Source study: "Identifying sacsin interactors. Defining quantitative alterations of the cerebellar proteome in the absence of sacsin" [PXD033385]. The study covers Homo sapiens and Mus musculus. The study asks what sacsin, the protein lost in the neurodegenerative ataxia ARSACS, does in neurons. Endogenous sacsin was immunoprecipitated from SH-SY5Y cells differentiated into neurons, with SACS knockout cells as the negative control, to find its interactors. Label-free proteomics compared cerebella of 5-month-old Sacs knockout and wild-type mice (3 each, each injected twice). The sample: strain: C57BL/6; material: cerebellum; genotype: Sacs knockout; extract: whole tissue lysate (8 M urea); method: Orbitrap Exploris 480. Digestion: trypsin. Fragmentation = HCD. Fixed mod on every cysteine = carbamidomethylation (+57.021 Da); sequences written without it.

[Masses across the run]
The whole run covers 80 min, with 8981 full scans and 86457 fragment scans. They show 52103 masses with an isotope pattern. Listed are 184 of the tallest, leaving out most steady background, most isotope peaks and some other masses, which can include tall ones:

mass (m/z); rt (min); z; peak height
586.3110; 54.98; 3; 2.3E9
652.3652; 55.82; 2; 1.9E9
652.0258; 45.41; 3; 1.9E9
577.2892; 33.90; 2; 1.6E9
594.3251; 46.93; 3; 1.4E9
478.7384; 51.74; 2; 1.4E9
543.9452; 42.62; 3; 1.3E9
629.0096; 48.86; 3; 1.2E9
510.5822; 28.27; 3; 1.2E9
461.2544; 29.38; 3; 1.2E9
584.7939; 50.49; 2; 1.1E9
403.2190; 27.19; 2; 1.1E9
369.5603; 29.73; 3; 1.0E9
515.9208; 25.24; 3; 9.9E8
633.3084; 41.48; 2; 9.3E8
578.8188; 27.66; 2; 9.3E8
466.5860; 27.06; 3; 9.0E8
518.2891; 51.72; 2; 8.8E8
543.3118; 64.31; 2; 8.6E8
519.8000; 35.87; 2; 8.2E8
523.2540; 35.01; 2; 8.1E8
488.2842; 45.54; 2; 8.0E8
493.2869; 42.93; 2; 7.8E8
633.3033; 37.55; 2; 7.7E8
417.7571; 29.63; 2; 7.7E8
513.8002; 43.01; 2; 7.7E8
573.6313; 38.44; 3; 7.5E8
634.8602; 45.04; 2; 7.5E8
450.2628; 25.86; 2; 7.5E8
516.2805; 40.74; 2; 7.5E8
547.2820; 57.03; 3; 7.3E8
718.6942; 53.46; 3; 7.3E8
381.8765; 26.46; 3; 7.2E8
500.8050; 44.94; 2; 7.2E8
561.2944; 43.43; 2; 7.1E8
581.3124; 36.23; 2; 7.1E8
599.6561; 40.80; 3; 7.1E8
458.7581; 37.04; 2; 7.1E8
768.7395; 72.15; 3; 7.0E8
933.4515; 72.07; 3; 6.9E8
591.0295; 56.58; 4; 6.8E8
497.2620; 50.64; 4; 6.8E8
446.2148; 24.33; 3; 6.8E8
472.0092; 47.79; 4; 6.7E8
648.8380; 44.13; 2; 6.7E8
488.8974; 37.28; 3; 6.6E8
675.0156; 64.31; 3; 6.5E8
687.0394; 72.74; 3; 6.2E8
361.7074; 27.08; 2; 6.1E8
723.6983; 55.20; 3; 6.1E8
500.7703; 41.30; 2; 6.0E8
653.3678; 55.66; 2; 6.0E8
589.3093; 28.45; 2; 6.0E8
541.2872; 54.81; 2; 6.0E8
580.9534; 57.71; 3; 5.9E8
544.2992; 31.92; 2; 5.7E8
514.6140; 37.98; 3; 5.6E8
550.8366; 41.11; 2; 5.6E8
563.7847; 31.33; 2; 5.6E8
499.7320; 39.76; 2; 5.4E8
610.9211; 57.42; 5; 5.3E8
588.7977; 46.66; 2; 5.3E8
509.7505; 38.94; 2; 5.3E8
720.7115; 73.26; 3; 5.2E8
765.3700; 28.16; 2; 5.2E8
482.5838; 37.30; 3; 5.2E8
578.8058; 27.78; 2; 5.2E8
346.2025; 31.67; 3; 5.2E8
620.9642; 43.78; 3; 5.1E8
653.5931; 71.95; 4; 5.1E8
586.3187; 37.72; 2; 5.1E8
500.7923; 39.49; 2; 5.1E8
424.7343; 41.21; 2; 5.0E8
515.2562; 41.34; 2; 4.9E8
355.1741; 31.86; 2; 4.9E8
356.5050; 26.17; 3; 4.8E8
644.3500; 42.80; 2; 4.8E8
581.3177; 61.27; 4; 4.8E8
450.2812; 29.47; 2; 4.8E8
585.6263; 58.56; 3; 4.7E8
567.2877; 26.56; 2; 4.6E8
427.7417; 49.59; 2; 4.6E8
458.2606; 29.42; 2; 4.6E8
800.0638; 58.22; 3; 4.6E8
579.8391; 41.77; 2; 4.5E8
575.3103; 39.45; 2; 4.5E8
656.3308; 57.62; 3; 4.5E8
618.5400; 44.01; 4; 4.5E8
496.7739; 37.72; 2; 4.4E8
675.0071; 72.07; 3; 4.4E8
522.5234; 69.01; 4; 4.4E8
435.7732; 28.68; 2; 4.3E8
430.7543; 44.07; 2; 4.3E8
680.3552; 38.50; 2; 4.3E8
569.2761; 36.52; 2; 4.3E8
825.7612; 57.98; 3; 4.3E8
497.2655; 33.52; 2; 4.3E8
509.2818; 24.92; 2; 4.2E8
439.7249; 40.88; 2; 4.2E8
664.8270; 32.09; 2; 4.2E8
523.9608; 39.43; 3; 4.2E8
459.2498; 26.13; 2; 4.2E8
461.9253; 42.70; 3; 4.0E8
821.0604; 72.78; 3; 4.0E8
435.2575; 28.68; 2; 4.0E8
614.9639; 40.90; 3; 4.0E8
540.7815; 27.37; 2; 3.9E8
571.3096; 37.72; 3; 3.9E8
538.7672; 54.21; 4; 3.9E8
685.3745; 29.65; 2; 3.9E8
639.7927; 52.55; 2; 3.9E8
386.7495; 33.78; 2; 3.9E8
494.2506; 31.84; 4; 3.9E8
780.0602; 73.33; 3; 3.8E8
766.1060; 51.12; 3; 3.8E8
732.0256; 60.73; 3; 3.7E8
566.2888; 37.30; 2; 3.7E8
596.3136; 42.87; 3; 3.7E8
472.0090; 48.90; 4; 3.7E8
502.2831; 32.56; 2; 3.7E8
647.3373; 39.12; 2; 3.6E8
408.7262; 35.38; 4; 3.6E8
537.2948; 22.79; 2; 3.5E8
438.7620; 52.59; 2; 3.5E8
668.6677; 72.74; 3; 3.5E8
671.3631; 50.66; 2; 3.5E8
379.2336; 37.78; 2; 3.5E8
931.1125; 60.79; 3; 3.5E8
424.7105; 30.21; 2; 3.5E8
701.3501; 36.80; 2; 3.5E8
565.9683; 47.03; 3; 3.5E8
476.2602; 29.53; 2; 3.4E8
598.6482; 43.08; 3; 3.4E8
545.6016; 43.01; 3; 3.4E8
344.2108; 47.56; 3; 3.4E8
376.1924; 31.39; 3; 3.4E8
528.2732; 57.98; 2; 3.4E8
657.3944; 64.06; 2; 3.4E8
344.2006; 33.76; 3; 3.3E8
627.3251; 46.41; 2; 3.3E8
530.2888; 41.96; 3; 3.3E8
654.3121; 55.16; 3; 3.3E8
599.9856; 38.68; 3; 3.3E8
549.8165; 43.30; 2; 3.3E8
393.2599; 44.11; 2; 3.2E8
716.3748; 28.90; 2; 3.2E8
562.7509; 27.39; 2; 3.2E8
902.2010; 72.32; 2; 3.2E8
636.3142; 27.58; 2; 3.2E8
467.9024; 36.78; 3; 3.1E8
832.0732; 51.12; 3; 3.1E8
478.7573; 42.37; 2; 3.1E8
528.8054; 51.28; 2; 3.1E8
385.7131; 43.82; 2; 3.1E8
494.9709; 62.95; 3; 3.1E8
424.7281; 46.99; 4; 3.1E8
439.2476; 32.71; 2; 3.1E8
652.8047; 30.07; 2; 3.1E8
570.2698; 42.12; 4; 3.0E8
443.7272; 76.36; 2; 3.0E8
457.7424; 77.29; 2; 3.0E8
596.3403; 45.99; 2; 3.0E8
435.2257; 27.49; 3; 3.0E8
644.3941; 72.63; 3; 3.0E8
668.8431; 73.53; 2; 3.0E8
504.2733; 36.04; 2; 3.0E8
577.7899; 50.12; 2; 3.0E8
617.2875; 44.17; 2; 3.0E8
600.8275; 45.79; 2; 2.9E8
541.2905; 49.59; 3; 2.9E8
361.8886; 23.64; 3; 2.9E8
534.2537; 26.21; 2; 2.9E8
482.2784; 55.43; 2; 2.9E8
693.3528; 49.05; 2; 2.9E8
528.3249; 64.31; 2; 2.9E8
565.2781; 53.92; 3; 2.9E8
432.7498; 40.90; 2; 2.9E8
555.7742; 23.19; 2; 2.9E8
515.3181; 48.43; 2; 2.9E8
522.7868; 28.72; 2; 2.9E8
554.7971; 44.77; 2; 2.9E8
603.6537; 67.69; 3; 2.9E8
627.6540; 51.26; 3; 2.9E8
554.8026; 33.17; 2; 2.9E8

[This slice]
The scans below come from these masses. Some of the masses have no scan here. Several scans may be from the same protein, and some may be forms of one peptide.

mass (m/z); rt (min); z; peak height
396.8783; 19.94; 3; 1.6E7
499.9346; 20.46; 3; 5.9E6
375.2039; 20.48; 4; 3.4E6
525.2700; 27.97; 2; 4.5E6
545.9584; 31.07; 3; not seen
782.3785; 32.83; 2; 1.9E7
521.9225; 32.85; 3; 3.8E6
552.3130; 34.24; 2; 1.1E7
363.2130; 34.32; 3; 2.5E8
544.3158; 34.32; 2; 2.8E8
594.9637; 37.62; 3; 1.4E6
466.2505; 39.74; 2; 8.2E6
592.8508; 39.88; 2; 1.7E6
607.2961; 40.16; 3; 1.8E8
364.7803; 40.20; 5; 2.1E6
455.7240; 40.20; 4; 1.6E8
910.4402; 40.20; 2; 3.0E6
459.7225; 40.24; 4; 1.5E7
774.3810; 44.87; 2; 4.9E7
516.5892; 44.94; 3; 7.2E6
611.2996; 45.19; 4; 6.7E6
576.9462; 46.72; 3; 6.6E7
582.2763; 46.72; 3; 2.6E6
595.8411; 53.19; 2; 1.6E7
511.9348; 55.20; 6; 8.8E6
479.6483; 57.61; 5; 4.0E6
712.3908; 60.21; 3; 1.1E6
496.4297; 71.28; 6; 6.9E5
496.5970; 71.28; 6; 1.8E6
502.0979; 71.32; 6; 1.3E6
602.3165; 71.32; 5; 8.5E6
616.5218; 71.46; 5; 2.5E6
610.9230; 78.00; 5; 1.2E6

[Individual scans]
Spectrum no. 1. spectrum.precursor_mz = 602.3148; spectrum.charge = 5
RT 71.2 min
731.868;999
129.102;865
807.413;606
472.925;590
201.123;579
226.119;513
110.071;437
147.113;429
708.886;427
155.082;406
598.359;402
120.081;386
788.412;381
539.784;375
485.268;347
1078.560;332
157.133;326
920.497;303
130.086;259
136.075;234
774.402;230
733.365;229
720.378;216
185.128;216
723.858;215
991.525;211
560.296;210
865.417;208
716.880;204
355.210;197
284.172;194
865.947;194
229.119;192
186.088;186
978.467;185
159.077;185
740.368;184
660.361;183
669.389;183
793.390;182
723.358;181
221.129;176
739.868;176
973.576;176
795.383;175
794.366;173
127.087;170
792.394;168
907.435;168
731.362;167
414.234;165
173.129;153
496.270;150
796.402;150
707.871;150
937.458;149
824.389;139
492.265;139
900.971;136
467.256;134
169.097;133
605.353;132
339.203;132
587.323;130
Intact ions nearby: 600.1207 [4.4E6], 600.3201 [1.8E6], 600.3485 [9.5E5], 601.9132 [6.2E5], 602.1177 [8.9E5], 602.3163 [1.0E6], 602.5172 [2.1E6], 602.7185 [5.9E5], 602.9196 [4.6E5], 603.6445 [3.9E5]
Matches: none found

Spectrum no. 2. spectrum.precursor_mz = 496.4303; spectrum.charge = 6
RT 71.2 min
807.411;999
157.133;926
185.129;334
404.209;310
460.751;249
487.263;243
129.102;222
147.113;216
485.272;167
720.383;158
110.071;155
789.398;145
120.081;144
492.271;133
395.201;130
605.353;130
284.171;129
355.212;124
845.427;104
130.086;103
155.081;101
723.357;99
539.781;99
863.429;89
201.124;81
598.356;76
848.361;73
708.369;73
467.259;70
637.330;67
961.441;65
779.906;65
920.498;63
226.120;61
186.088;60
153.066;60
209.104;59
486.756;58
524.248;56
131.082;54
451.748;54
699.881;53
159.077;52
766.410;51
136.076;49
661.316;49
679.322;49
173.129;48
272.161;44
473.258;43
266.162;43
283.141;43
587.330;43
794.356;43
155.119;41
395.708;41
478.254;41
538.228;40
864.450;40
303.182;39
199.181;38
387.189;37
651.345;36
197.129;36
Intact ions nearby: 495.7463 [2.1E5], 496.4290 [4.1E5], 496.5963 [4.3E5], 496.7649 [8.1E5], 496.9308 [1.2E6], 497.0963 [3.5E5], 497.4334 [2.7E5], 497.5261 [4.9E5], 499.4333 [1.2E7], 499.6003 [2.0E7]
Matches:
  KVADALANAAGHLDDLPGALS(-18.01)ALSDLHAHK, 0.30
Protein: a variant or close relative of Hemoglobin subunit alpha (Hba, P01942), if the peptide is right
Fragment annotation:
* 807.411 = y7
* 157.133 = internal AL-CO
* 185.129 = internal AL
* 404.209 = y7^2
* 460.751 = y8^2
* 487.263 = y9-H2O^2
* 129.102 = y1-H2O
* 147.113 = y1
* 485.272 = b5
* 720.383 = y6
* 110.071 = imm(H)
* 789.398 = y7-H2O
* 492.271 = y4
* 395.201 = y7-H2O^2
* 605.353 = y5
* 284.171 = y2
* 355.212 = y3
* 130.086 = y1-NH3
* 155.081 = internal PG
* 723.357 = b15-NH3^2
* 201.124 = internal LS
* 598.356 = b6
* 467.259 = b5-H2O
* 779.906 = b16-NH3^2
* 920.498 = y8
* 226.120 = internal PGA
* 186.088 = internal AN
* 209.104 = internal HA
* 451.748 = y8-H2O^2
* 699.881 = y14^2
* 766.410 = b8-NH3
* 173.129 = internal LS-CO
* 272.161 = internal ALS
* 266.162 = y2-H2O
* 587.330 = y11^2
* 303.182 = y5^2
* 387.189 = internal ALSD
* 651.345 = y13^2

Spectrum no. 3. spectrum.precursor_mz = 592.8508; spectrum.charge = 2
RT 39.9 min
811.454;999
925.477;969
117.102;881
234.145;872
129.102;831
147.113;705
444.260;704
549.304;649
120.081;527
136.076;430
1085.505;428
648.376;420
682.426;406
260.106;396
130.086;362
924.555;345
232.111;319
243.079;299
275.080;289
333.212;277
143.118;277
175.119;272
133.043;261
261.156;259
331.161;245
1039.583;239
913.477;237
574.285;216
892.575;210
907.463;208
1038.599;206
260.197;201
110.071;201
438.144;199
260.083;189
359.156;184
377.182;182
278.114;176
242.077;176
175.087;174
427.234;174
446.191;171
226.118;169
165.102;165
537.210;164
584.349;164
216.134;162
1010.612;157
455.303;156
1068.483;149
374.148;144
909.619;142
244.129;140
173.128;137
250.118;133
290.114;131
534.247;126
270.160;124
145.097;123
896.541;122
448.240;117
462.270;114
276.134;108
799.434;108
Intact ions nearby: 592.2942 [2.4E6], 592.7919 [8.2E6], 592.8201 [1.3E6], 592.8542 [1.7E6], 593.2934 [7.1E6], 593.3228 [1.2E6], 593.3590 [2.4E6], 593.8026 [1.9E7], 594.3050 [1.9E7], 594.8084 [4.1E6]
Matches:
  RALLIDELNK, 0.90
Protein: Anillin (Anln, Q8K298)
Fragment annotation:
* 129.102 = y1-H2O
* 147.113 = y1
* 682.426 = b6
* 130.086 = y1-NH3
* 924.555 = b8
* 261.156 = y2
* 1038.599 = b9
* 584.349 = p-NH3^2
* 244.129 = y2-NH3

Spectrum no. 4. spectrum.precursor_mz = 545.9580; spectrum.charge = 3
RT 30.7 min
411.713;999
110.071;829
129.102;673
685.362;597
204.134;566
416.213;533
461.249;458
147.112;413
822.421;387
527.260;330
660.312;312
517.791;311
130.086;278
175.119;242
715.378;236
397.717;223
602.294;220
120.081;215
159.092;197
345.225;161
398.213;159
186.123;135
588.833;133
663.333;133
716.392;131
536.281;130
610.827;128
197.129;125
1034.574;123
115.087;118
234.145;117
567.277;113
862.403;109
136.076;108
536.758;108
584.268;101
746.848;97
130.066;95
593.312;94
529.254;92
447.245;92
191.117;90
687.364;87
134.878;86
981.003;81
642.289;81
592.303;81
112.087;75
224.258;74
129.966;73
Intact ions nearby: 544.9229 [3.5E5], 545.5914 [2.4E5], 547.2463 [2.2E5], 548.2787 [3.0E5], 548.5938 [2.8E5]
Matches:
  VRSQVDHVIWPDGK, 0.99
Protein: S-adenosylhomocysteine hydrolase-like protein 1 (Ahcyl1, Q80SW1) (or a close relative)
Fragment annotation:
* 411.713 = b7^2
* 110.071 = imm(H)
* 129.102 = y1-H2O
* 685.362 = b6
* 204.134 = y2
* 416.213 = y4
* 461.249 = b8^2
* 147.112 = y1
* 822.421 = b7
* 517.791 = b9^2
* 130.086 = y1-NH3
* 715.378 = y6
* 602.294 = y5
* 120.081 = b2-NH3^2
* 159.092 = imm(W)
* 186.123 = y2-H2O
* 610.827 = b10^2
* 1034.574 = b9
* 112.087 = imm(R-NH3)

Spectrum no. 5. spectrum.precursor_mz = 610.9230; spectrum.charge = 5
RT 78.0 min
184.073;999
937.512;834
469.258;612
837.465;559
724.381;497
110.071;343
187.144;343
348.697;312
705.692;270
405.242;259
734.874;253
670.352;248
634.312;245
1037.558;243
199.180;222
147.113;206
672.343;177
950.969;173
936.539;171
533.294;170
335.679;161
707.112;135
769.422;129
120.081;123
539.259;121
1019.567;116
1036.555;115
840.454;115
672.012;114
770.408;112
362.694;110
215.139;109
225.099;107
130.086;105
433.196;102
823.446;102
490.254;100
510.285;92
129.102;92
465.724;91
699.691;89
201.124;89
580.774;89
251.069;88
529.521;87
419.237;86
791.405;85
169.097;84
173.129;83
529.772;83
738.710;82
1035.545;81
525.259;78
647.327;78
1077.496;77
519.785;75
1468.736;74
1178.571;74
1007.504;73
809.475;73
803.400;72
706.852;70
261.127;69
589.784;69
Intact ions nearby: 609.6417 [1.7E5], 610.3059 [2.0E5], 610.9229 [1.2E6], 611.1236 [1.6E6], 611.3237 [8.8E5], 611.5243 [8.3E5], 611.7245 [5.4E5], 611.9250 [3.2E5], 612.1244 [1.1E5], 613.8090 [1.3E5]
Matches:
  LLSHCLLVTLASHHPADFTPAVHASLDK, 0.99
Protein: Hemoglobin subunit alpha (Hba, P01942) (or a close relative)
Fragment annotation:
* 937.512 = y9
* 469.258 = y9^2
* 837.465 = b7
* 724.381 = b6
* 110.071 = imm(H)
* 187.144 = internal TL-CO
* 705.692 = y20^3
* 734.874 = y14^2
* 670.352 = y6
* 634.312 = y18^3
* 199.180 = a2
* 147.113 = y1
* 672.343 = y19^3 13C
* 950.969 = y18^2
* 936.539 = b8
* 533.294 = y5
* 335.679 = y6^2
* 769.422 = y7
* 120.081 = imm(F)
* 1019.567 = b9-H2O
* 840.454 = y8
* 672.012 = y19^3
* 362.694 = b6^2
* 215.139 = internal TL
* 225.099 = internal SH
* 130.086 = y1-NH3
* 433.196 = internal ASHH
* 490.254 = y14^3
* 510.285 = b9-H2O^2
* 129.102 = y1-H2O
* 201.124 = internal LS
* 419.237 = b7^2
* 169.097 = internal PA
* 173.129 = internal LS-CO
* 738.710 = y21^3
* 519.785 = y10^2
* 1468.736 = y14
* 1007.504 = y19^2
* 809.475 = a7
* 803.400 = y15^2

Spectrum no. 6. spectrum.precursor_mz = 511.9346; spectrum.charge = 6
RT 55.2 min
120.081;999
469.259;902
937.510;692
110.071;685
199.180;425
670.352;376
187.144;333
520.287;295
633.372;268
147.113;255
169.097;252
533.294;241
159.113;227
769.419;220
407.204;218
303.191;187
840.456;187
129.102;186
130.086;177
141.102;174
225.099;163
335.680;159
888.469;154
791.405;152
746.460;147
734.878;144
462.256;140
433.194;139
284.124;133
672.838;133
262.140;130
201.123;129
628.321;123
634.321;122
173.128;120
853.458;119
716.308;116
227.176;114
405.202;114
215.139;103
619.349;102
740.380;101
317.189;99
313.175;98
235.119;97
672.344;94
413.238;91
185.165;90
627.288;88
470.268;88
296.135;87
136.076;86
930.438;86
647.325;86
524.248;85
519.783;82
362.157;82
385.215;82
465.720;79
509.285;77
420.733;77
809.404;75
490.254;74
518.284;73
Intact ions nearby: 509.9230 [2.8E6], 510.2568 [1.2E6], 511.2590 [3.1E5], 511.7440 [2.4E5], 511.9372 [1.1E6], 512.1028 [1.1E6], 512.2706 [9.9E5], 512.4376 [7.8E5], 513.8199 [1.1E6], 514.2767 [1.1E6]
Relative to scan 5, this peptide measures about 15.99 Da heavier. Shared peaks include scan 5's y7, y8, y9, y9^2, y10^2, y14^2, y14^3 and y18^3. Moved by the same mass: scan 5's b6 to 740.380, b7 to 853.458.
Matches:
  LLSH(+15.99)CLLVTLASHHPADFTPAVHASLDK, 0.70
Protein: Hemoglobin subunit alpha (Hba, P01942) (or a close relative), if the peptide is right
Fragment annotation:
* 120.081 = imm(F)
* 469.259 = y9^2
* 937.510 = y9
* 110.071 = imm(H)
* 199.180 = a2
* 670.352 = y6
* 187.144 = internal TL-CO
* 147.113 = y1
* 169.097 = internal PA
* 533.294 = y5
* 769.419 = y7
* 840.456 = y8
* 129.102 = y1-H2O
* 130.086 = y1-NH3
* 141.102 = internal PA-CO
* 225.099 = internal SH
* 335.680 = y6^2
* 734.878 = y14^2
* 462.256 = y4
* 433.194 = internal ASHH
* 284.124 = internal PAD
* 262.140 = y2
* 201.123 = internal LS
* 634.321 = y18^3
* 173.128 = internal LS-CO
* 853.458 = b7
* 227.176 = b2
* 215.139 = internal TL
* 619.349 = b11^2
* 740.380 = b6
* 313.175 = y9^3
* 235.119 = internal HP
* 627.288 = b5
* 296.135 = internal ASH
* 519.783 = y10^2
* 362.157 = internal SHH
* 385.215 = y7^2
* 420.733 = y8^2
* 490.254 = y14^3
* 518.284 = b9-H2O^2

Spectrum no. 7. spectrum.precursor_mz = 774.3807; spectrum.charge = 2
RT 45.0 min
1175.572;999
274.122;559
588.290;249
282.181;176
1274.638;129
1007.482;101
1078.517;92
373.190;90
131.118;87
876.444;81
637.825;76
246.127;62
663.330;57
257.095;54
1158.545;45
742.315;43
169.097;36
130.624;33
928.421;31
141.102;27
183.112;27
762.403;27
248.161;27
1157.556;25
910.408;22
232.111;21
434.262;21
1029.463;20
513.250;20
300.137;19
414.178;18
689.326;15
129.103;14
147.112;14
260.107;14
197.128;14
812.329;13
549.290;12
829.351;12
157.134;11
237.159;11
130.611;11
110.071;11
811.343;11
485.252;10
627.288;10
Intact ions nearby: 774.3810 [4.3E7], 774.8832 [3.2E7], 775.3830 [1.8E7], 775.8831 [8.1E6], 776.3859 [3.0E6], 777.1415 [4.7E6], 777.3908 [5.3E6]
Matches:
  LCVPAMNVNDSVTK, 0.99
Protein: S-adenosylhomocysteine hydrolase-like protein 1 (Ahcyl1, Q80SW1) (or a close relative)
Fragment annotation:
* 1175.572 = y11
* 274.122 = b2
* 588.290 = y11^2
* 1274.638 = y12
* 1007.482 = y9
* 1078.517 = y10
* 373.190 = b3
* 876.444 = y8
* 637.825 = y12^2
* 246.127 = a2
* 663.330 = y6
* 1158.545 = y11-NH3
* 169.097 = internal PA
* 141.102 = internal PA-CO
* 762.403 = y7
* 248.161 = y2
* 1157.556 = y11-H2O
* 232.111 = internal CV-CO
* 434.262 = y4
* 513.250 = internal PAMNV
* 300.137 = internal PAM
* 414.178 = internal PAMN
* 129.103 = y1-H2O
* 147.112 = y1
* 260.107 = internal CV
* 197.128 = internal VP
* 549.290 = y5
* 627.288 = internal PAMNVN

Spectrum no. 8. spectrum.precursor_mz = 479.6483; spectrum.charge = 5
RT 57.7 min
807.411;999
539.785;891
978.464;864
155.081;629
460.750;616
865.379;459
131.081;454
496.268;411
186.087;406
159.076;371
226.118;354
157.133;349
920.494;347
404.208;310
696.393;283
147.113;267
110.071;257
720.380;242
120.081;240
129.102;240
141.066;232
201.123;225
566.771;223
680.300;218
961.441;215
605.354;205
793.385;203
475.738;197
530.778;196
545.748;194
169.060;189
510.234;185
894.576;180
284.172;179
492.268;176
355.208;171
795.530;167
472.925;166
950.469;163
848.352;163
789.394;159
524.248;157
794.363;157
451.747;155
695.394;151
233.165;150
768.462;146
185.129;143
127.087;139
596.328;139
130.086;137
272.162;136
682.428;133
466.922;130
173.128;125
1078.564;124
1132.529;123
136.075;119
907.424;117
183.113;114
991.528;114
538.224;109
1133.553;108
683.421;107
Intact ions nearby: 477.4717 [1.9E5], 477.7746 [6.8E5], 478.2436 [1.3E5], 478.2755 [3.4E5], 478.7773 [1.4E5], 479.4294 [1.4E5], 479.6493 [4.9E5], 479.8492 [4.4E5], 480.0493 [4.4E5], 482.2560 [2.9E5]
Matches:
  ANAAGHLDDLPGALSALSDLHAHK, 0.99
Protein: a variant or close relative of Hemoglobin subunit alpha (Hba, P01942)
Fragment annotation:
* 807.411 = y7
* 539.785 = y10^2
* 978.464 = b10
* 155.081 = internal PG
* 460.750 = y8^2
* 865.379 = b9
* 131.081 = internal SA-CO
* 496.268 = y9^2
* 186.087 = b2
* 159.076 = internal SA
* 226.118 = internal PGA
* 157.133 = internal AL-CO
* 920.494 = y8
* 404.208 = y7^2
* 147.113 = y1
* 110.071 = imm(H)
* 720.380 = y6
* 129.102 = y1-H2O
* 141.066 = internal SA-H2O
* 201.123 = internal LS
* 566.771 = b12^2
* 961.441 = b10-NH3
* 605.354 = y5
* 530.778 = y10-H2O^2
* 169.060 = b2-NH3
* 284.172 = y2
* 492.268 = y4
* 355.208 = y3
* 472.925 = y14^3
* 950.469 = a10
* 848.352 = b9-NH3
* 789.394 = y7-H2O
* 451.747 = y8-H2O^2
* 185.129 = internal AL
* 127.087 = internal PG-CO
* 596.328 = y11^2
* 130.086 = y1-NH3
* 272.162 = internal ALS
* 173.128 = internal LS-CO
* 1078.564 = y10
* 1132.529 = b12
* 183.113 = internal LS-H2O
* 991.528 = y9

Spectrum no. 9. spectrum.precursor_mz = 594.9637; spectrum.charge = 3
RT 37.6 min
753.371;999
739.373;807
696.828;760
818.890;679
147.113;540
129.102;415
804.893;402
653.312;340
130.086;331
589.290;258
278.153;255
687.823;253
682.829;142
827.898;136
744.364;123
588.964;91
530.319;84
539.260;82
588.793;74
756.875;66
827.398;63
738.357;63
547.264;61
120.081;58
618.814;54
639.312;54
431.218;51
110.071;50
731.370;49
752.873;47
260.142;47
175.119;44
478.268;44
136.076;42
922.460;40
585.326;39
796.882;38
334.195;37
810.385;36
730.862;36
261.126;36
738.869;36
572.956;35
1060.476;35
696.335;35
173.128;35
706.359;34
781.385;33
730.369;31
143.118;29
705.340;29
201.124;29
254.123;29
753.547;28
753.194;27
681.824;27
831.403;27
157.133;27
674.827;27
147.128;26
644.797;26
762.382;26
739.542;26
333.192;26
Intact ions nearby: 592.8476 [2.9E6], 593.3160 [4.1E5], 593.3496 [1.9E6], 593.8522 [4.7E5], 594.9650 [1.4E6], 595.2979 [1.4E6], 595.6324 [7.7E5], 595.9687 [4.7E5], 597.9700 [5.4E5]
Matches:
  NRFEGTRSEVESLMK, 0.99
Protein: Rho GTPase-activating protein 26 (Arhgap26, Q6ZQ82)
Fragment annotation:
* 753.371 = b13^2
* 696.828 = b12^2
* 818.890 = b14^2
* 147.113 = y1
* 129.102 = y1-H2O
* 653.312 = b11^2
* 130.086 = y1-NH3
* 589.290 = p-NH3^3
* 278.153 = y2
* 687.823 = b12-H2O^2
* 744.364 = b13-H2O^2
* 588.964 = p-H2O^3
* 539.260 = b9^2
* 588.793 = b10^2
* 756.875 = y13^2
* 547.264 = b4
* 120.081 = imm(F)
* 618.814 = y11^2
* 431.218 = b7^2
* 260.142 = y2-H2O
* 478.268 = y4
* 922.460 = y8
* 810.385 = b14-NH3^2
* 261.126 = y2-NH3
* 1060.476 = b9-NH3
* 173.128 = internal SL-CO
* 705.340 = b6
* 201.124 = internal SL
* 254.123 = b2-NH3
* 674.827 = y12-NH3^2
* 644.797 = b11-NH3^2

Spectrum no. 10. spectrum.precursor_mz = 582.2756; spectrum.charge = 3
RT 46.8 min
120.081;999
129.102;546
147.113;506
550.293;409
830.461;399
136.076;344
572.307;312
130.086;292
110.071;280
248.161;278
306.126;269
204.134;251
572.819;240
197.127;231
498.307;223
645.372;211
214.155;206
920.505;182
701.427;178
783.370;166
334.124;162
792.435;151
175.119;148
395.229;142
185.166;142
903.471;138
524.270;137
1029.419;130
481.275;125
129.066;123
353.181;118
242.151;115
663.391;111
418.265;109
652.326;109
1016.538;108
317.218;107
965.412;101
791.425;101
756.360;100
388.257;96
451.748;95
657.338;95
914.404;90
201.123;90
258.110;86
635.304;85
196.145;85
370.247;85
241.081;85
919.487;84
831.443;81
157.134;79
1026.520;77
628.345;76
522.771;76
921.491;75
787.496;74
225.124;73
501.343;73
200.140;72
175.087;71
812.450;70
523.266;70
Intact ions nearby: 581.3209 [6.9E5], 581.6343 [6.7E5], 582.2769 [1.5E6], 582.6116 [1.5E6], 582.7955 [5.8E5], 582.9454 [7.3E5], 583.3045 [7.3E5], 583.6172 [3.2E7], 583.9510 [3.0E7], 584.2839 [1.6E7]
Matches:
  KQIQFADDM(+15.99)QEFTK, 0.99
Protein: S-adenosylhomocysteine hydrolase-like protein 1 (Ahcyl1, Q80SW1)
Fragment annotation:
* 120.081 = b2-H2O^2
* 129.102 = y1-H2O
* 147.113 = y1
* 130.086 = y1-NH3
* 248.161 = y2
* 498.307 = b4
* 645.372 = b5
* 395.229 = y3
* 524.270 = y4
* 1029.419 = y8
* 481.275 = b4-NH3
* 652.326 = y5
* 914.404 = y7
* 635.304 = y5-NH3
* 370.247 = b3
* 831.443 = b7
* 628.345 = b5-NH3

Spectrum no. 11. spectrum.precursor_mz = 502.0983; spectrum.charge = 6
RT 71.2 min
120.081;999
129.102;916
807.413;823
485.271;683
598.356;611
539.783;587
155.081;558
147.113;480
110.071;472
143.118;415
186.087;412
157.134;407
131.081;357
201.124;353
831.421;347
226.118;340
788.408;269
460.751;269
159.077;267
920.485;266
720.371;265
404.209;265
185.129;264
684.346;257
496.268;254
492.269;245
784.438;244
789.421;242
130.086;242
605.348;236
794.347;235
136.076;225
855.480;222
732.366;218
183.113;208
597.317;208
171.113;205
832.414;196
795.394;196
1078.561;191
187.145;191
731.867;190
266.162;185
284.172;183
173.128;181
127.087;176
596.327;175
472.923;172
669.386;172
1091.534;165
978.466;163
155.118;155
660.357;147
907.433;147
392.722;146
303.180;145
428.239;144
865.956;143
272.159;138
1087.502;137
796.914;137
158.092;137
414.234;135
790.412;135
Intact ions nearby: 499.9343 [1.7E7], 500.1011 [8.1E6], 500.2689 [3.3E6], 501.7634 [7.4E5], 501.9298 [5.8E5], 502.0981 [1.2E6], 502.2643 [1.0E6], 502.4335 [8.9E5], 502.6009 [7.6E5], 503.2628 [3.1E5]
Matches: no confident match

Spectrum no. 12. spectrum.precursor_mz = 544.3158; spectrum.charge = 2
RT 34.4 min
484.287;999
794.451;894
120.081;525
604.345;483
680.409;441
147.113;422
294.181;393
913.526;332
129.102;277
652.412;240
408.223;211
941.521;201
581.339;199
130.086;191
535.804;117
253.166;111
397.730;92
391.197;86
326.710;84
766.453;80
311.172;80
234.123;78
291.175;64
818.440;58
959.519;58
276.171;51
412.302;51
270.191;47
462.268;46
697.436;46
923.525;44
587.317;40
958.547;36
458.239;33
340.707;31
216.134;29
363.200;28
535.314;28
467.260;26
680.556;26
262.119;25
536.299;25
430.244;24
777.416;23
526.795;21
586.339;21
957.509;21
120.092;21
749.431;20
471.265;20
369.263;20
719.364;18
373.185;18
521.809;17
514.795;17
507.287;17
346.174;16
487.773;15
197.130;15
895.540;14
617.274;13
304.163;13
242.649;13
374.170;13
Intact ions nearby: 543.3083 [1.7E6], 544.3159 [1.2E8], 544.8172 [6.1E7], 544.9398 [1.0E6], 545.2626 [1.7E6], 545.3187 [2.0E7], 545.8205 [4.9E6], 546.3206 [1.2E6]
Matches:
  LRVDPVNFK, 0.99
Protein: Hemoglobin subunit alpha (Hba, P01942) (or a close relative)
Fragment annotation:
* 484.287 = b4
* 794.451 = b7
* 120.081 = imm(F)
* 604.345 = y5
* 680.409 = b6
* 147.113 = y1
* 294.181 = y2
* 913.526 = a8
* 129.102 = y1-H2O
* 652.412 = a6
* 408.223 = y3
* 941.521 = b8
* 581.339 = b5
* 130.086 = y1-NH3
* 535.804 = p-NH3^2
* 253.166 = b2-NH3
* 397.730 = b7^2
* 391.197 = y3-NH3
* 766.453 = a7
* 311.172 = internal PVN
* 234.123 = internal NF-CO
* 291.175 = b5^2
* 818.440 = y7
* 276.171 = y2-H2O
* 270.191 = b2
* 587.317 = y5-NH3
* 458.239 = internal PVNF
* 340.707 = b6^2
* 535.314 = p-H2O^2
* 467.260 = b4-NH3
* 262.119 = internal NF
* 777.416 = b7-NH3
* 957.509 = y8-NH3
* 471.265 = b8^2
* 369.263 = b3
* 719.364 = y6
* 507.287 = y4
* 487.773 = y8^2
* 197.130 = internal PV
* 242.649 = b4^2

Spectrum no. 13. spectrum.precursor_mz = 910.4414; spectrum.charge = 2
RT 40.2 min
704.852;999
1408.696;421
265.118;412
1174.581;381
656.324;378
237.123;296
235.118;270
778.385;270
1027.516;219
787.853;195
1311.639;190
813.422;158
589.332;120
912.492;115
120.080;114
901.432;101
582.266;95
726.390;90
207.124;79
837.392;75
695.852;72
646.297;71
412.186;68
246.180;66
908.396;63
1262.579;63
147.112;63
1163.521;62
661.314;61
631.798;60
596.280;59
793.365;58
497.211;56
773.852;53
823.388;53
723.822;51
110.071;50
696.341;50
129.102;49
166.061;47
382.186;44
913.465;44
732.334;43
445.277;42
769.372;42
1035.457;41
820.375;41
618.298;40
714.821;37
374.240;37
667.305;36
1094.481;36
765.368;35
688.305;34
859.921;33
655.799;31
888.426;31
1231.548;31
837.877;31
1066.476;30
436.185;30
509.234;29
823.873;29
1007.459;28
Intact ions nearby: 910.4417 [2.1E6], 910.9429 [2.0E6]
Matches:
  TYFPHFDVSHGSAQVK, 0.99
Protein: Hemoglobin subunit alpha (Hba, P01942) (or a close relative)
Fragment annotation:
* 704.852 = y13^2
* 1408.696 = y13
* 265.118 = b2
* 1174.581 = y11
* 656.324 = y12^2
* 237.123 = a2
* 235.118 = internal PH
* 778.385 = y14^2
* 1027.516 = y10
* 787.853 = b14^2
* 1311.639 = y12
* 813.422 = y8
* 589.332 = y6
* 912.492 = y9
* 120.080 = imm(F)
* 901.432 = p-H2O^2
* 726.390 = y7
* 207.124 = internal PH-CO
* 837.392 = b15^2
* 695.852 = y13-H2O^2
* 646.297 = b5
* 412.186 = b3
* 246.180 = y2
* 908.396 = b7
* 147.112 = y1
* 596.280 = internal PHFDV
* 793.365 = b6
* 497.211 = internal PHFD
* 723.822 = b13^2
* 110.071 = imm(H)
* 696.341 = y13-NH3^2
* 129.102 = y1-H2O
* 382.186 = internal FPH
* 445.277 = y4
* 769.372 = y14-H2O^2
* 618.298 = a5
* 714.821 = b13-H2O^2
* 374.240 = y3
* 1094.481 = b9
* 765.368 = a6
* 688.305 = b12^2
* 859.921 = y15^2
* 1231.548 = b10
* 509.234 = b4
* 1007.459 = b8

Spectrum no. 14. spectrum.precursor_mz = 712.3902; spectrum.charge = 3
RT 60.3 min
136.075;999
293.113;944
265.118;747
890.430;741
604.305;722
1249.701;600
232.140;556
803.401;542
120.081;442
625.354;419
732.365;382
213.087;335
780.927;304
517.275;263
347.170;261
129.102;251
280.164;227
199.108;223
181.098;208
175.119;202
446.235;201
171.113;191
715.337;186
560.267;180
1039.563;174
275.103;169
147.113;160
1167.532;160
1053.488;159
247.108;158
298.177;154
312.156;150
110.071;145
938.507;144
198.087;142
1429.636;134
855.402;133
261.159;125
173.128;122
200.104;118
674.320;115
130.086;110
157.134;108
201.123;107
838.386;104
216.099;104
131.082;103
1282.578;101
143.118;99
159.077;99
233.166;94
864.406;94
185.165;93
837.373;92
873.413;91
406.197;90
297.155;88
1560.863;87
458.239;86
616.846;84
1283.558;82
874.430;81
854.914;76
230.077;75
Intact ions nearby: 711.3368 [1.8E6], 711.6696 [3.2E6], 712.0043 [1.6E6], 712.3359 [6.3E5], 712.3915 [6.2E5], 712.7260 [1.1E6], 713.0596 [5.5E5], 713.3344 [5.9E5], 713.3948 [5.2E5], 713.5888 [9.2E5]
Matches:
  IFNTVPDVPLTNAQLHLSR, 0.90
Protein: Rho GTPase-activating protein 26 (Arhgap26, Q6ZQ82)
Fragment annotation:
* 1249.701 = y11
* 120.081 = imm(F)
* 625.354 = y11^2
* 780.927 = y14^2
* 175.119 = y1
* 1039.563 = y9
* 110.071 = imm(H)
* 261.159 = b2
* 233.166 = a2
* 1560.863 = y14
* 458.239 = b4-H2O
* 616.846 = y11-NH3^2

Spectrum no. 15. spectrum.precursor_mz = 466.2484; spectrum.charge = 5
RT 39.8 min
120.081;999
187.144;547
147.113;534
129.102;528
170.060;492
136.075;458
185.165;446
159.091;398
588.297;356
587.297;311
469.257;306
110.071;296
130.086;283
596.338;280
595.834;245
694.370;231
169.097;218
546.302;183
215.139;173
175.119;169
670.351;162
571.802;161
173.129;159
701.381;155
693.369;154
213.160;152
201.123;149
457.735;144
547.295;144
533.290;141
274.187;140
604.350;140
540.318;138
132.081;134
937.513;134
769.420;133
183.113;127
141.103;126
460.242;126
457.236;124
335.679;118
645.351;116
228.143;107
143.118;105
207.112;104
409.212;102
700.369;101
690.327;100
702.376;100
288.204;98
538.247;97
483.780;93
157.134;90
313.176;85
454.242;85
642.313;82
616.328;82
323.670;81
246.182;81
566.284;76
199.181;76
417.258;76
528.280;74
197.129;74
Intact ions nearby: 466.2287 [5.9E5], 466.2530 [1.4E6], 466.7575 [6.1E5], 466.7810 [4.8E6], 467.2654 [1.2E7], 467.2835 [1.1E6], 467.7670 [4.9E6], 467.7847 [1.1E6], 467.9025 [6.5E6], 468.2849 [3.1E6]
Against scan 5, this peptide measures about 723.37 Da lighter. Shared peaks include that scan's y1, y5, y6, y6^2, y7, y9 and y9^2. Shifted by that mass: that scan's b8 to 213.160 (b2 here).
Matches:
  LVTLASHHPADFTPAVHASLDK, 0.90
Protein: Hemoglobin subunit alpha (Hba, P01942) (or a close relative)
Fragment annotation:
* 120.081 = imm(F)
* 147.113 = y1
* 129.102 = y1-H2O
* 185.165 = a2
* 469.257 = y9^2
* 110.071 = imm(H)
* 130.086 = y1-NH3
* 670.351 = y6
* 571.802 = b11^2
* 213.160 = b2
* 533.290 = y5
* 937.513 = y9
* 769.420 = y7
* 335.679 = y6^2
* 313.176 = y9^3
* 642.313 = y12-NH3^2

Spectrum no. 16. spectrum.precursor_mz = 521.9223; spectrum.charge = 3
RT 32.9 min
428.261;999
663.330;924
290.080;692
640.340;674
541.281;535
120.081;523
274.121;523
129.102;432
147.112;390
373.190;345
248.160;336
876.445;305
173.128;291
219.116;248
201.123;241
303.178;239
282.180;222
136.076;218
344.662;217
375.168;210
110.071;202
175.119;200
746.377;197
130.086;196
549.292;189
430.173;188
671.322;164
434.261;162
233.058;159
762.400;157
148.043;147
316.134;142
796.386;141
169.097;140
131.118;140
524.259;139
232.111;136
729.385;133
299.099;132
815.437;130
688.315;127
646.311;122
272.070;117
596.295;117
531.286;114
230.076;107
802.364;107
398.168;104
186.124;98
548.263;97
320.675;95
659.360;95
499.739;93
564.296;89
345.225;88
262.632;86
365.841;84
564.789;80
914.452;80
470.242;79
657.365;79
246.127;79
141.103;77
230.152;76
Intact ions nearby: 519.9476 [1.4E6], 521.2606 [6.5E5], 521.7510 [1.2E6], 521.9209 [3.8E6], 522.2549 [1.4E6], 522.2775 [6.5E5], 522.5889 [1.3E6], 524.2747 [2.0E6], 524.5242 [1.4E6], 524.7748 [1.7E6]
Relative to scan 7, the neutral mass is about 16.00 Da heavier. Recurring here: scan 7's b3, y1, y2, y4, y5, y6, y7 and y8. Moved by the same mass, divided by the ion's charge: scan 7's y11^2 to 596.295.
Matches:
  LCVPAM(+15.99)NVNDSVTK, 0.99
Protein: S-adenosylhomocysteine hydrolase-like protein 1 (Ahcyl1, Q80SW1) (or a close relative)
Fragment annotation:
* 663.330 = y6
* 541.281 = b5
* 274.121 = b2
* 129.102 = y1-H2O
* 147.112 = y1
* 373.190 = b3
* 248.160 = y2
* 876.445 = y8
* 130.086 = y1-NH3
* 549.292 = y5
* 430.173 = internal PAM(+15.99)N
* 434.261 = y4
* 762.400 = y7
* 316.134 = internal PAM(+15.99)
* 688.315 = b6
* 646.311 = y6-NH3
* 596.295 = y11^2
* 802.364 = b7
* 470.242 = b4
* 246.127 = a2
* 230.152 = y2-H2O

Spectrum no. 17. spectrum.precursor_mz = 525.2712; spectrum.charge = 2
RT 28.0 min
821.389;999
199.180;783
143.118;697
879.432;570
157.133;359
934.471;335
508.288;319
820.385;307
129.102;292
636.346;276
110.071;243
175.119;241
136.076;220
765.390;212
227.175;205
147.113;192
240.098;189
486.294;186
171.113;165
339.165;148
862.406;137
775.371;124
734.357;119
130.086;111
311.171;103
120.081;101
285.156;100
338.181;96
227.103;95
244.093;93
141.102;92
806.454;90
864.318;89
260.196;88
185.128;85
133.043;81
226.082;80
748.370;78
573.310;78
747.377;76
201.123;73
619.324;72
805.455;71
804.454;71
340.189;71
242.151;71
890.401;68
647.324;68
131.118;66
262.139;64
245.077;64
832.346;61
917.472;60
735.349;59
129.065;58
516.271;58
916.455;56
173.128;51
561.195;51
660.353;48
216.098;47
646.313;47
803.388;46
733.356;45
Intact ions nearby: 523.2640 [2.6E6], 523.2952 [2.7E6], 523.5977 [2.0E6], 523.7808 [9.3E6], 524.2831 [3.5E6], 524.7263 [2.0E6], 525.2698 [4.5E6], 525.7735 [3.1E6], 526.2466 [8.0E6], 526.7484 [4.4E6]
Matches:
  GINEQGLYR, 0.99
Protein: Rho GTPase-activating protein 26 (Arhgap26, Q6ZQ82)
Fragment annotation:
* 143.118 = a2
* 879.432 = y7
* 508.288 = y4
* 636.346 = y5
* 175.119 = y1
* 136.076 = imm(Y)
* 765.390 = y6
* 171.113 = b2
* 862.406 = y7-NH3
* 285.156 = b3
* 338.181 = y2
* 748.370 = y6-NH3
* 747.377 = y6-H2O
* 619.324 = y5-NH3
* 516.271 = p-H2O^2

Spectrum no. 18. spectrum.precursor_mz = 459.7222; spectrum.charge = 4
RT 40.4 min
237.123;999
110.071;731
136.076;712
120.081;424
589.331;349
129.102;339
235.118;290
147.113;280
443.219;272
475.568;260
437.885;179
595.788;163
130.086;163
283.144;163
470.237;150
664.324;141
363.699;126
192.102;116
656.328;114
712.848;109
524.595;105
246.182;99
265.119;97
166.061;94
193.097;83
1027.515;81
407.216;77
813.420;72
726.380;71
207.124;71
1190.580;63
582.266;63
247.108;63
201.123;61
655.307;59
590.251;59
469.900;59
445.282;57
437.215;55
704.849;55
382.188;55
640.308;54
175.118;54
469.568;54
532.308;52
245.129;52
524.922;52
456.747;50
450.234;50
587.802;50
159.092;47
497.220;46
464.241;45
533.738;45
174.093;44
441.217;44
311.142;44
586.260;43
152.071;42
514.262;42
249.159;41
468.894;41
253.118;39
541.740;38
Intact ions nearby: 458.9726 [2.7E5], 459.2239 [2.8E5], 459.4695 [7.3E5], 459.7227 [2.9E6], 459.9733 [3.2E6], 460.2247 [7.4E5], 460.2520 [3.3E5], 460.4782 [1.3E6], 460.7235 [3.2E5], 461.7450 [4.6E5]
Matches:
  TYFPH(+15.99)FDVSHGSAQVK, 0.45
  TYFP(+15.99)HFDVSHGSAQVK, 0.20
The peaks do not settle the modification site.
Protein: Hemoglobin subunit alpha (Hba, P01942) (or a close relative), if the peptide is right
Fragment annotation (first sequence):
* 237.123 = a2
* 110.071 = imm(H)
* 136.076 = imm(Y)
* 120.081 = imm(F)
* 589.331 = y6
* 129.102 = y1-H2O
* 147.113 = y1
* 443.219 = y12^3
* 475.568 = y13^3
* 130.086 = y1-NH3
* 283.144 = internal YF-CO
* 664.324 = y12^2
* 363.699 = y7^2
* 712.848 = y13^2
* 524.595 = y14^3
* 246.182 = y2
* 265.119 = b2
* 1027.515 = y10
* 407.216 = y8^2
* 813.420 = y8
* 726.380 = y7
* 247.108 = b2-H2O
* 445.282 = y4
* 532.308 = y5
* 245.129 = internal FP
* 456.747 = y9^2
* 587.802 = y11^2
* 311.142 = internal YF
* 514.262 = y10^2

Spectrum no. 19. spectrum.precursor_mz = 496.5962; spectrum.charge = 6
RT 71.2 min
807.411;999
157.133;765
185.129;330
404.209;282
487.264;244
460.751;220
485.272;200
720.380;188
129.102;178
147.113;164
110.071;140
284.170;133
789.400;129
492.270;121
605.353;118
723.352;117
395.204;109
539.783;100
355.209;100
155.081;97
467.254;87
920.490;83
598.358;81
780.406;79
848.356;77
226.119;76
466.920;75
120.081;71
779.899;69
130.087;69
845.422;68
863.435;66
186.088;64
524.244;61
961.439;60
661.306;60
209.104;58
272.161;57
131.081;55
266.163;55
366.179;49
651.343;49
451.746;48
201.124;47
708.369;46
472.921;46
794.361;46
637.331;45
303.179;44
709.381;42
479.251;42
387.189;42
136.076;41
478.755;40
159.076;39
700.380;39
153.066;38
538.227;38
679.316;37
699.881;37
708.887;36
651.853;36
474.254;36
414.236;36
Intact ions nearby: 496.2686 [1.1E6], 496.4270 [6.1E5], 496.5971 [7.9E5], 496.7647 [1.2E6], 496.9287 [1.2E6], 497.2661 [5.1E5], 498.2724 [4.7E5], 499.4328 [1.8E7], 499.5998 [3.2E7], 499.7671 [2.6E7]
Matches:
  KVADALAN(-17.03)AAGHLDDLPGALSALSDLHAHK, 0.35
Protein: a variant or close relative of Hemoglobin subunit alpha (Hba, P01942), if the peptide is right
Fragment annotation:
* 807.411 = y7
* 157.133 = internal AL-CO
* 185.129 = internal AL
* 404.209 = y7^2
* 487.264 = y9-H2O^2
* 460.751 = y8^2
* 485.272 = b5
* 720.380 = y6
* 129.102 = y1-H2O
* 147.113 = y1
* 110.071 = imm(H)
* 284.170 = y2
* 789.400 = y7-H2O
* 492.270 = y4
* 605.353 = y5
* 723.352 = b15^2
* 395.204 = y7-H2O^2
* 539.783 = y10^2
* 355.209 = y3
* 155.081 = internal PG
* 467.254 = b5-H2O
* 920.490 = y8
* 598.358 = b6
* 780.406 = b16^2 13C
* 226.119 = internal PGA
* 779.899 = b16^2
* 130.087 = y1-NH3
* 209.104 = internal HA
* 272.161 = internal ALS
* 131.081 = internal SA-CO
* 266.163 = y2-H2O
* 366.179 = internal HLD
* 651.343 = y13-H2O^2
* 451.746 = y8-H2O^2
* 201.124 = internal LS
* 472.921 = y14^3
* 303.179 = y5^2
* 387.189 = internal ALSD
* 159.076 = internal SA
* 700.380 = y14-NH3^2
* 699.881 = y14-H2O^2
* 708.887 = y14^2
* 651.853 = y13-NH3^2
* 474.254 = b11-H2O^2
* 414.236 = b4

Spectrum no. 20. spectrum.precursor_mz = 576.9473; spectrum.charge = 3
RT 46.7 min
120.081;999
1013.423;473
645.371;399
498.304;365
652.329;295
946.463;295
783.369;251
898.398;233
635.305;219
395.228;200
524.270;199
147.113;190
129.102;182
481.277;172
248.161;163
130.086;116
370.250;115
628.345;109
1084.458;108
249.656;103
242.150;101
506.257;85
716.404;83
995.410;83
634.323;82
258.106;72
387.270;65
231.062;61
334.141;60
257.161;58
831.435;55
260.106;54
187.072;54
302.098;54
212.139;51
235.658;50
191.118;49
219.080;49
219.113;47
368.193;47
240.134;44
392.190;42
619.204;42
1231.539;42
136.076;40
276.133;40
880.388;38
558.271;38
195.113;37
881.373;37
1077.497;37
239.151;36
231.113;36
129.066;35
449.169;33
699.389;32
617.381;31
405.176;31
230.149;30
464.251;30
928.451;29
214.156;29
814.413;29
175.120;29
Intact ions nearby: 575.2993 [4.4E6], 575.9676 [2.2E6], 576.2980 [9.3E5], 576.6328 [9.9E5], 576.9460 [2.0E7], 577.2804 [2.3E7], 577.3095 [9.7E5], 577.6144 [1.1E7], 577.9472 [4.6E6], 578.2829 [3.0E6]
Relative to scan 10, this peptide measures about 15.98 Da lighter. Shared peaks include scan 10's b4, b5, b7, y1, y2, y3, y4 and y5. Moved by the same mass: that scan's y8 to 1013.423.
Matches:
  KQIQFADDMQEFTK, 0.99
Protein: S-adenosylhomocysteine hydrolase-like protein 1 (Ahcyl1, Q80SW1)
Fragment annotation:
* 120.081 = b2-H2O^2
* 1013.423 = y8
* 645.371 = b5
* 498.304 = b4
* 652.329 = y5
* 946.463 = b8
* 783.369 = y6
* 898.398 = y7
* 635.305 = y5-NH3
* 395.228 = y3
* 524.270 = y4
* 147.113 = y1
* 129.102 = y1-H2O
* 481.277 = b4-NH3
* 248.161 = y2
* 130.086 = y1-NH3
* 370.250 = b3
* 628.345 = b5-NH3
* 1084.458 = y9
* 249.656 = b4^2
* 242.150 = internal QI
* 506.257 = y4-H2O
* 716.404 = b6
* 995.410 = y8-H2O
* 634.323 = y5-H2O
* 258.106 = internal QE
* 231.062 = internal DD
* 334.141 = internal FAD
* 257.161 = b2
* 831.435 = b7
* 260.106 = internal MQ
* 187.072 = internal AD
* 302.098 = internal ADD
* 191.118 = internal FA-CO
* 219.113 = internal FA
* 240.134 = b2-NH3
* 392.190 = y6^2
* 1231.539 = y10
* 276.133 = internal QF
* 880.388 = y7-H2O
* 881.373 = y7-NH3
* 1077.497 = b9
* 239.151 = b2-H2O
* 449.169 = internal FADD
* 699.389 = b6-NH3
* 617.381 = a5
* 405.176 = internal QEF
* 230.149 = y2-H2O
* 928.451 = b8-H2O
* 214.156 = internal QI-CO
* 814.413 = b7-NH3

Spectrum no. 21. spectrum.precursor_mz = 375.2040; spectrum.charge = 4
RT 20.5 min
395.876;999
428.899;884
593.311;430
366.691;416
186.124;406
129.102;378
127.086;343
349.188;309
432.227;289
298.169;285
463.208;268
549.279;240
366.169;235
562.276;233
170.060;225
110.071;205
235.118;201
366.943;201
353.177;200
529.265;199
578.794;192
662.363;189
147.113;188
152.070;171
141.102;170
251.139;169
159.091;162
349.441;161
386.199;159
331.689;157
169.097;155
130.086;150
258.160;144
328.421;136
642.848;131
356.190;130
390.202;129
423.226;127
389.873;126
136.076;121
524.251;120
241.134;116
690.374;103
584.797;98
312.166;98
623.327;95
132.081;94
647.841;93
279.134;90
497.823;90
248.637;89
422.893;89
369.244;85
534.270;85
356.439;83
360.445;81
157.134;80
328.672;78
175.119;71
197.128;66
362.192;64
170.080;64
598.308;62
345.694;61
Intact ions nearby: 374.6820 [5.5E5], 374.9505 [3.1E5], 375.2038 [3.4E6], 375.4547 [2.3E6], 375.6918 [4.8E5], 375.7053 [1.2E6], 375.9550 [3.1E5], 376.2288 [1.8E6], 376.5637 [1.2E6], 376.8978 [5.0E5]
Matches:
  NVVTREHLDRMK, 0.99
Protein: S-adenosylhomocysteine hydrolase-like protein 1 (Ahcyl1, Q80SW1) (or a close relative)
Fragment annotation:
* 395.876 = y9^3
* 428.899 = y10^3
* 593.311 = y9^2
* 186.124 = a2
* 129.102 = y1-H2O
* 549.279 = y4
* 110.071 = imm(H)
* 662.363 = y5
* 147.113 = y1
* 331.689 = y5^2
* 130.086 = y1-NH3
* 642.848 = y10^2
* 584.797 = y9-NH3^2
* 534.270 = y8-NH3^2
* 362.192 = y8^3

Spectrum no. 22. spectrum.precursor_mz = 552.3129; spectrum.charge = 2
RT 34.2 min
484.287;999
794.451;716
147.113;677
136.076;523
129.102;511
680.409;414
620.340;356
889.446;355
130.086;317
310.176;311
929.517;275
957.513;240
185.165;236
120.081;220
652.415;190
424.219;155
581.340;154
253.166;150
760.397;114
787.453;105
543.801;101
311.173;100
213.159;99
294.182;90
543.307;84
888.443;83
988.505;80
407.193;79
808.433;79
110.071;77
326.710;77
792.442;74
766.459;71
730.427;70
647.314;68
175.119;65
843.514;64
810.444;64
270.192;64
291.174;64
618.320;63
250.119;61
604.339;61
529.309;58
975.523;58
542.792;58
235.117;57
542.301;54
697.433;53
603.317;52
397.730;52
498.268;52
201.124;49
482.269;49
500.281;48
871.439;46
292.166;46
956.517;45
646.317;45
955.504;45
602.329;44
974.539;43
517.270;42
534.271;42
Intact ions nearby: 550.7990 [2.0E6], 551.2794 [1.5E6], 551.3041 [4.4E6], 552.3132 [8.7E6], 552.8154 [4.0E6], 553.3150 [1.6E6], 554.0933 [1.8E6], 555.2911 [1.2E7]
Matches: no peptide assigned

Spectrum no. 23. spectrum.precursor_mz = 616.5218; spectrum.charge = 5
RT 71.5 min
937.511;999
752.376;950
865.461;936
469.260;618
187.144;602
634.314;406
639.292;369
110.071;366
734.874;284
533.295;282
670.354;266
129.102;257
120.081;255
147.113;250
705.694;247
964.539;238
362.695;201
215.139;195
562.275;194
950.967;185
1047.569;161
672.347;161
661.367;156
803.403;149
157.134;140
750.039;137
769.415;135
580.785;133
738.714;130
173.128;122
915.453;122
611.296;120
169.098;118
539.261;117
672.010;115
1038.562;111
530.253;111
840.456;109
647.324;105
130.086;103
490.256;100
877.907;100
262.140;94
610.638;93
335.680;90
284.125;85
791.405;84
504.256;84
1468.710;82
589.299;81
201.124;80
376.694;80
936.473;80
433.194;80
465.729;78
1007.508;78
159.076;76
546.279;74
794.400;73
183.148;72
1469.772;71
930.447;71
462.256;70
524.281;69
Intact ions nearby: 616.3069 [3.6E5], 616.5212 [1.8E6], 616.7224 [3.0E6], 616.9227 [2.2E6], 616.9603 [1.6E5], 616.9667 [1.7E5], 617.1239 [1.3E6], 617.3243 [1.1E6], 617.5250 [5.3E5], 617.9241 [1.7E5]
Matches:
  LLS(+27.99)HCLLVTLASHHPADFTPAVHASLDK, 0.45
  (+27.99)-LLSHCLLVTLASHHPADFTPAVHASLDK, 0.40
The peaks do not settle the modification site.
Protein: Hemoglobin subunit alpha (Hba, P01942) (or a close relative)
Fragment annotation (first sequence):
* 937.511 = y9
* 752.376 = b6
* 865.461 = b7
* 469.260 = y9^2
* 187.144 = internal TL-CO
* 634.314 = y18^3
* 639.292 = b5
* 110.071 = imm(H)
* 734.874 = y14^2
* 533.295 = y5
* 670.354 = y6
* 129.102 = y1-H2O
* 120.081 = imm(F)
* 147.113 = y1
* 705.694 = y20^3
* 964.539 = b8
* 215.139 = internal TL
* 950.967 = y18^2
* 1047.569 = b9-H2O
* 672.347 = y19^3 13C
* 803.403 = y15^2
* 769.415 = y7
* 738.714 = y21^3
* 173.128 = internal VT-CO
* 915.453 = y17^2
* 611.296 = a5
* 169.098 = internal PA
* 672.010 = y19^3
* 1038.562 = y10
* 840.456 = y8
* 130.086 = y1-NH3
* 490.256 = y14^3
* 262.140 = y2
* 610.638 = y17^3
* 335.680 = y6^2
* 284.125 = internal PAD
* 201.124 = internal VT
* 376.694 = b6^2
* 433.194 = internal ASHH
* 1007.508 = y19^2
* 159.076 = internal AS
* 794.400 = y15-H2O^2
* 462.256 = y4
* 524.281 = b9-H2O^2

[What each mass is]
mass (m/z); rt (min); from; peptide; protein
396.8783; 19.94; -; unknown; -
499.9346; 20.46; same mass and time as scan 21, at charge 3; NVVTREHLDRMK; Ahcyl1 (or a close relative)
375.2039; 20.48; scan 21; NVVTREHLDRMK; Ahcyl1 (or a close relative)
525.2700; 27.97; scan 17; GINEQGLYR; Arhgap26
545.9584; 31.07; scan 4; VRSQVDHVIWPDGK; Ahcyl1 (or a close relative)
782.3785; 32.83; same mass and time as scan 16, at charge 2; LCVPAM(+15.99)NVNDSVTK; Ahcyl1 (or a close relative)
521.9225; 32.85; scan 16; LCVPAM(+15.99)NVNDSVTK; Ahcyl1 (or a close relative)
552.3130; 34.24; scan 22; unknown; -
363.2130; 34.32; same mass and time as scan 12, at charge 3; LRVDPVNFK; Hba (or a close relative)
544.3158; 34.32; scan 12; LRVDPVNFK; Hba (or a close relative)
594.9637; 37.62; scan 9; NRFEGTRSEVESLMK; Arhgap26
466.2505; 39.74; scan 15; LVTLASHHPADFTPAVHASLDK; Hba (or a close relative)
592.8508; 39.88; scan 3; RALLIDELNK; Anln
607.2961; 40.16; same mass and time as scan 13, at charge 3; TYFPHFDVSHGSAQVK; Hba (or a close relative)
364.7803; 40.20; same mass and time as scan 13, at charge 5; TYFPHFDVSHGSAQVK; Hba (or a close relative)
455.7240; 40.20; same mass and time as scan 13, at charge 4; TYFPHFDVSHGSAQVK; Hba (or a close relative)
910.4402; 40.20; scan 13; TYFPHFDVSHGSAQVK; Hba (or a close relative)
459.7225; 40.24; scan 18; TYFPH(+15.99)FDVSHGSAQVK (only a guess); Hba (or a close relative), if the peptide is right
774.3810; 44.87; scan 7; LCVPAMNVNDSVTK; Ahcyl1 (or a close relative)
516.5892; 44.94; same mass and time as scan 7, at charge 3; LCVPAMNVNDSVTK; Ahcyl1 (or a close relative)
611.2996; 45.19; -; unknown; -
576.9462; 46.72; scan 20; KQIQFADDMQEFTK; Ahcyl1
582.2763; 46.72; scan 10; KQIQFADDM(+15.99)QEFTK; Ahcyl1
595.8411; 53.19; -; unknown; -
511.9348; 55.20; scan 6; LLSH(+15.99)CLLVTLASHHPADFTPAVHASLDK (uncertain); Hba (or a close relative), if the peptide is right
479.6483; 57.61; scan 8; ANAAGHLDDLPGALSALSDLHAHK; a variant or close relative of Hba
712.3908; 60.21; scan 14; IFNTVPDVPLTNAQLHLSR; Arhgap26
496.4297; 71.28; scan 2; KVADALANAAGHLDDLPGALS(-18.01)ALSDLHAHK (only a guess); a variant or close relative of Hba, if the peptide is right
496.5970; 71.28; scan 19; KVADALAN(-17.03)AAGHLDDLPGALSALSDLHAHK (only a guess); a variant or close relative of Hba, if the peptide is right
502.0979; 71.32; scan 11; unknown; -
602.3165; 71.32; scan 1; unknown; -
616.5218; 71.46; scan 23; LLS(+27.99)HCLLVTLASHHPADFTPAVHASLDK (site uncertain); Hba (or a close relative)
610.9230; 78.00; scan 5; LLSHCLLVTLASHHPADFTPAVHASLDK; Hba (or a close relative)

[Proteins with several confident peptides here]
- Scans 4, 7, 10, 16, 20 and 21: 4 peptides of S-adenosylhomocysteine hydrolase-like protein 1 (Ahcyl1, Q80SW1). These scans cover residues 40-53, 271-284, 378-389 and 419-432 of its 530 residues. 3 of the peptides could also come from a close relative.
- Scans 5, 8, 12, 13, 15 and 23: 5 peptides of Hemoglobin subunit alpha (Hba, P01942) or of its close relatives. Scans 2, 6, 18 and 19 may belong here too.
- Scans 9, 14 and 17: 3 peptides of Rho GTPase-activating protein 26 (Arhgap26, Q6ZQ82). These scans cover residues 237-251, 404-412 and 567-585 of its 814 residues.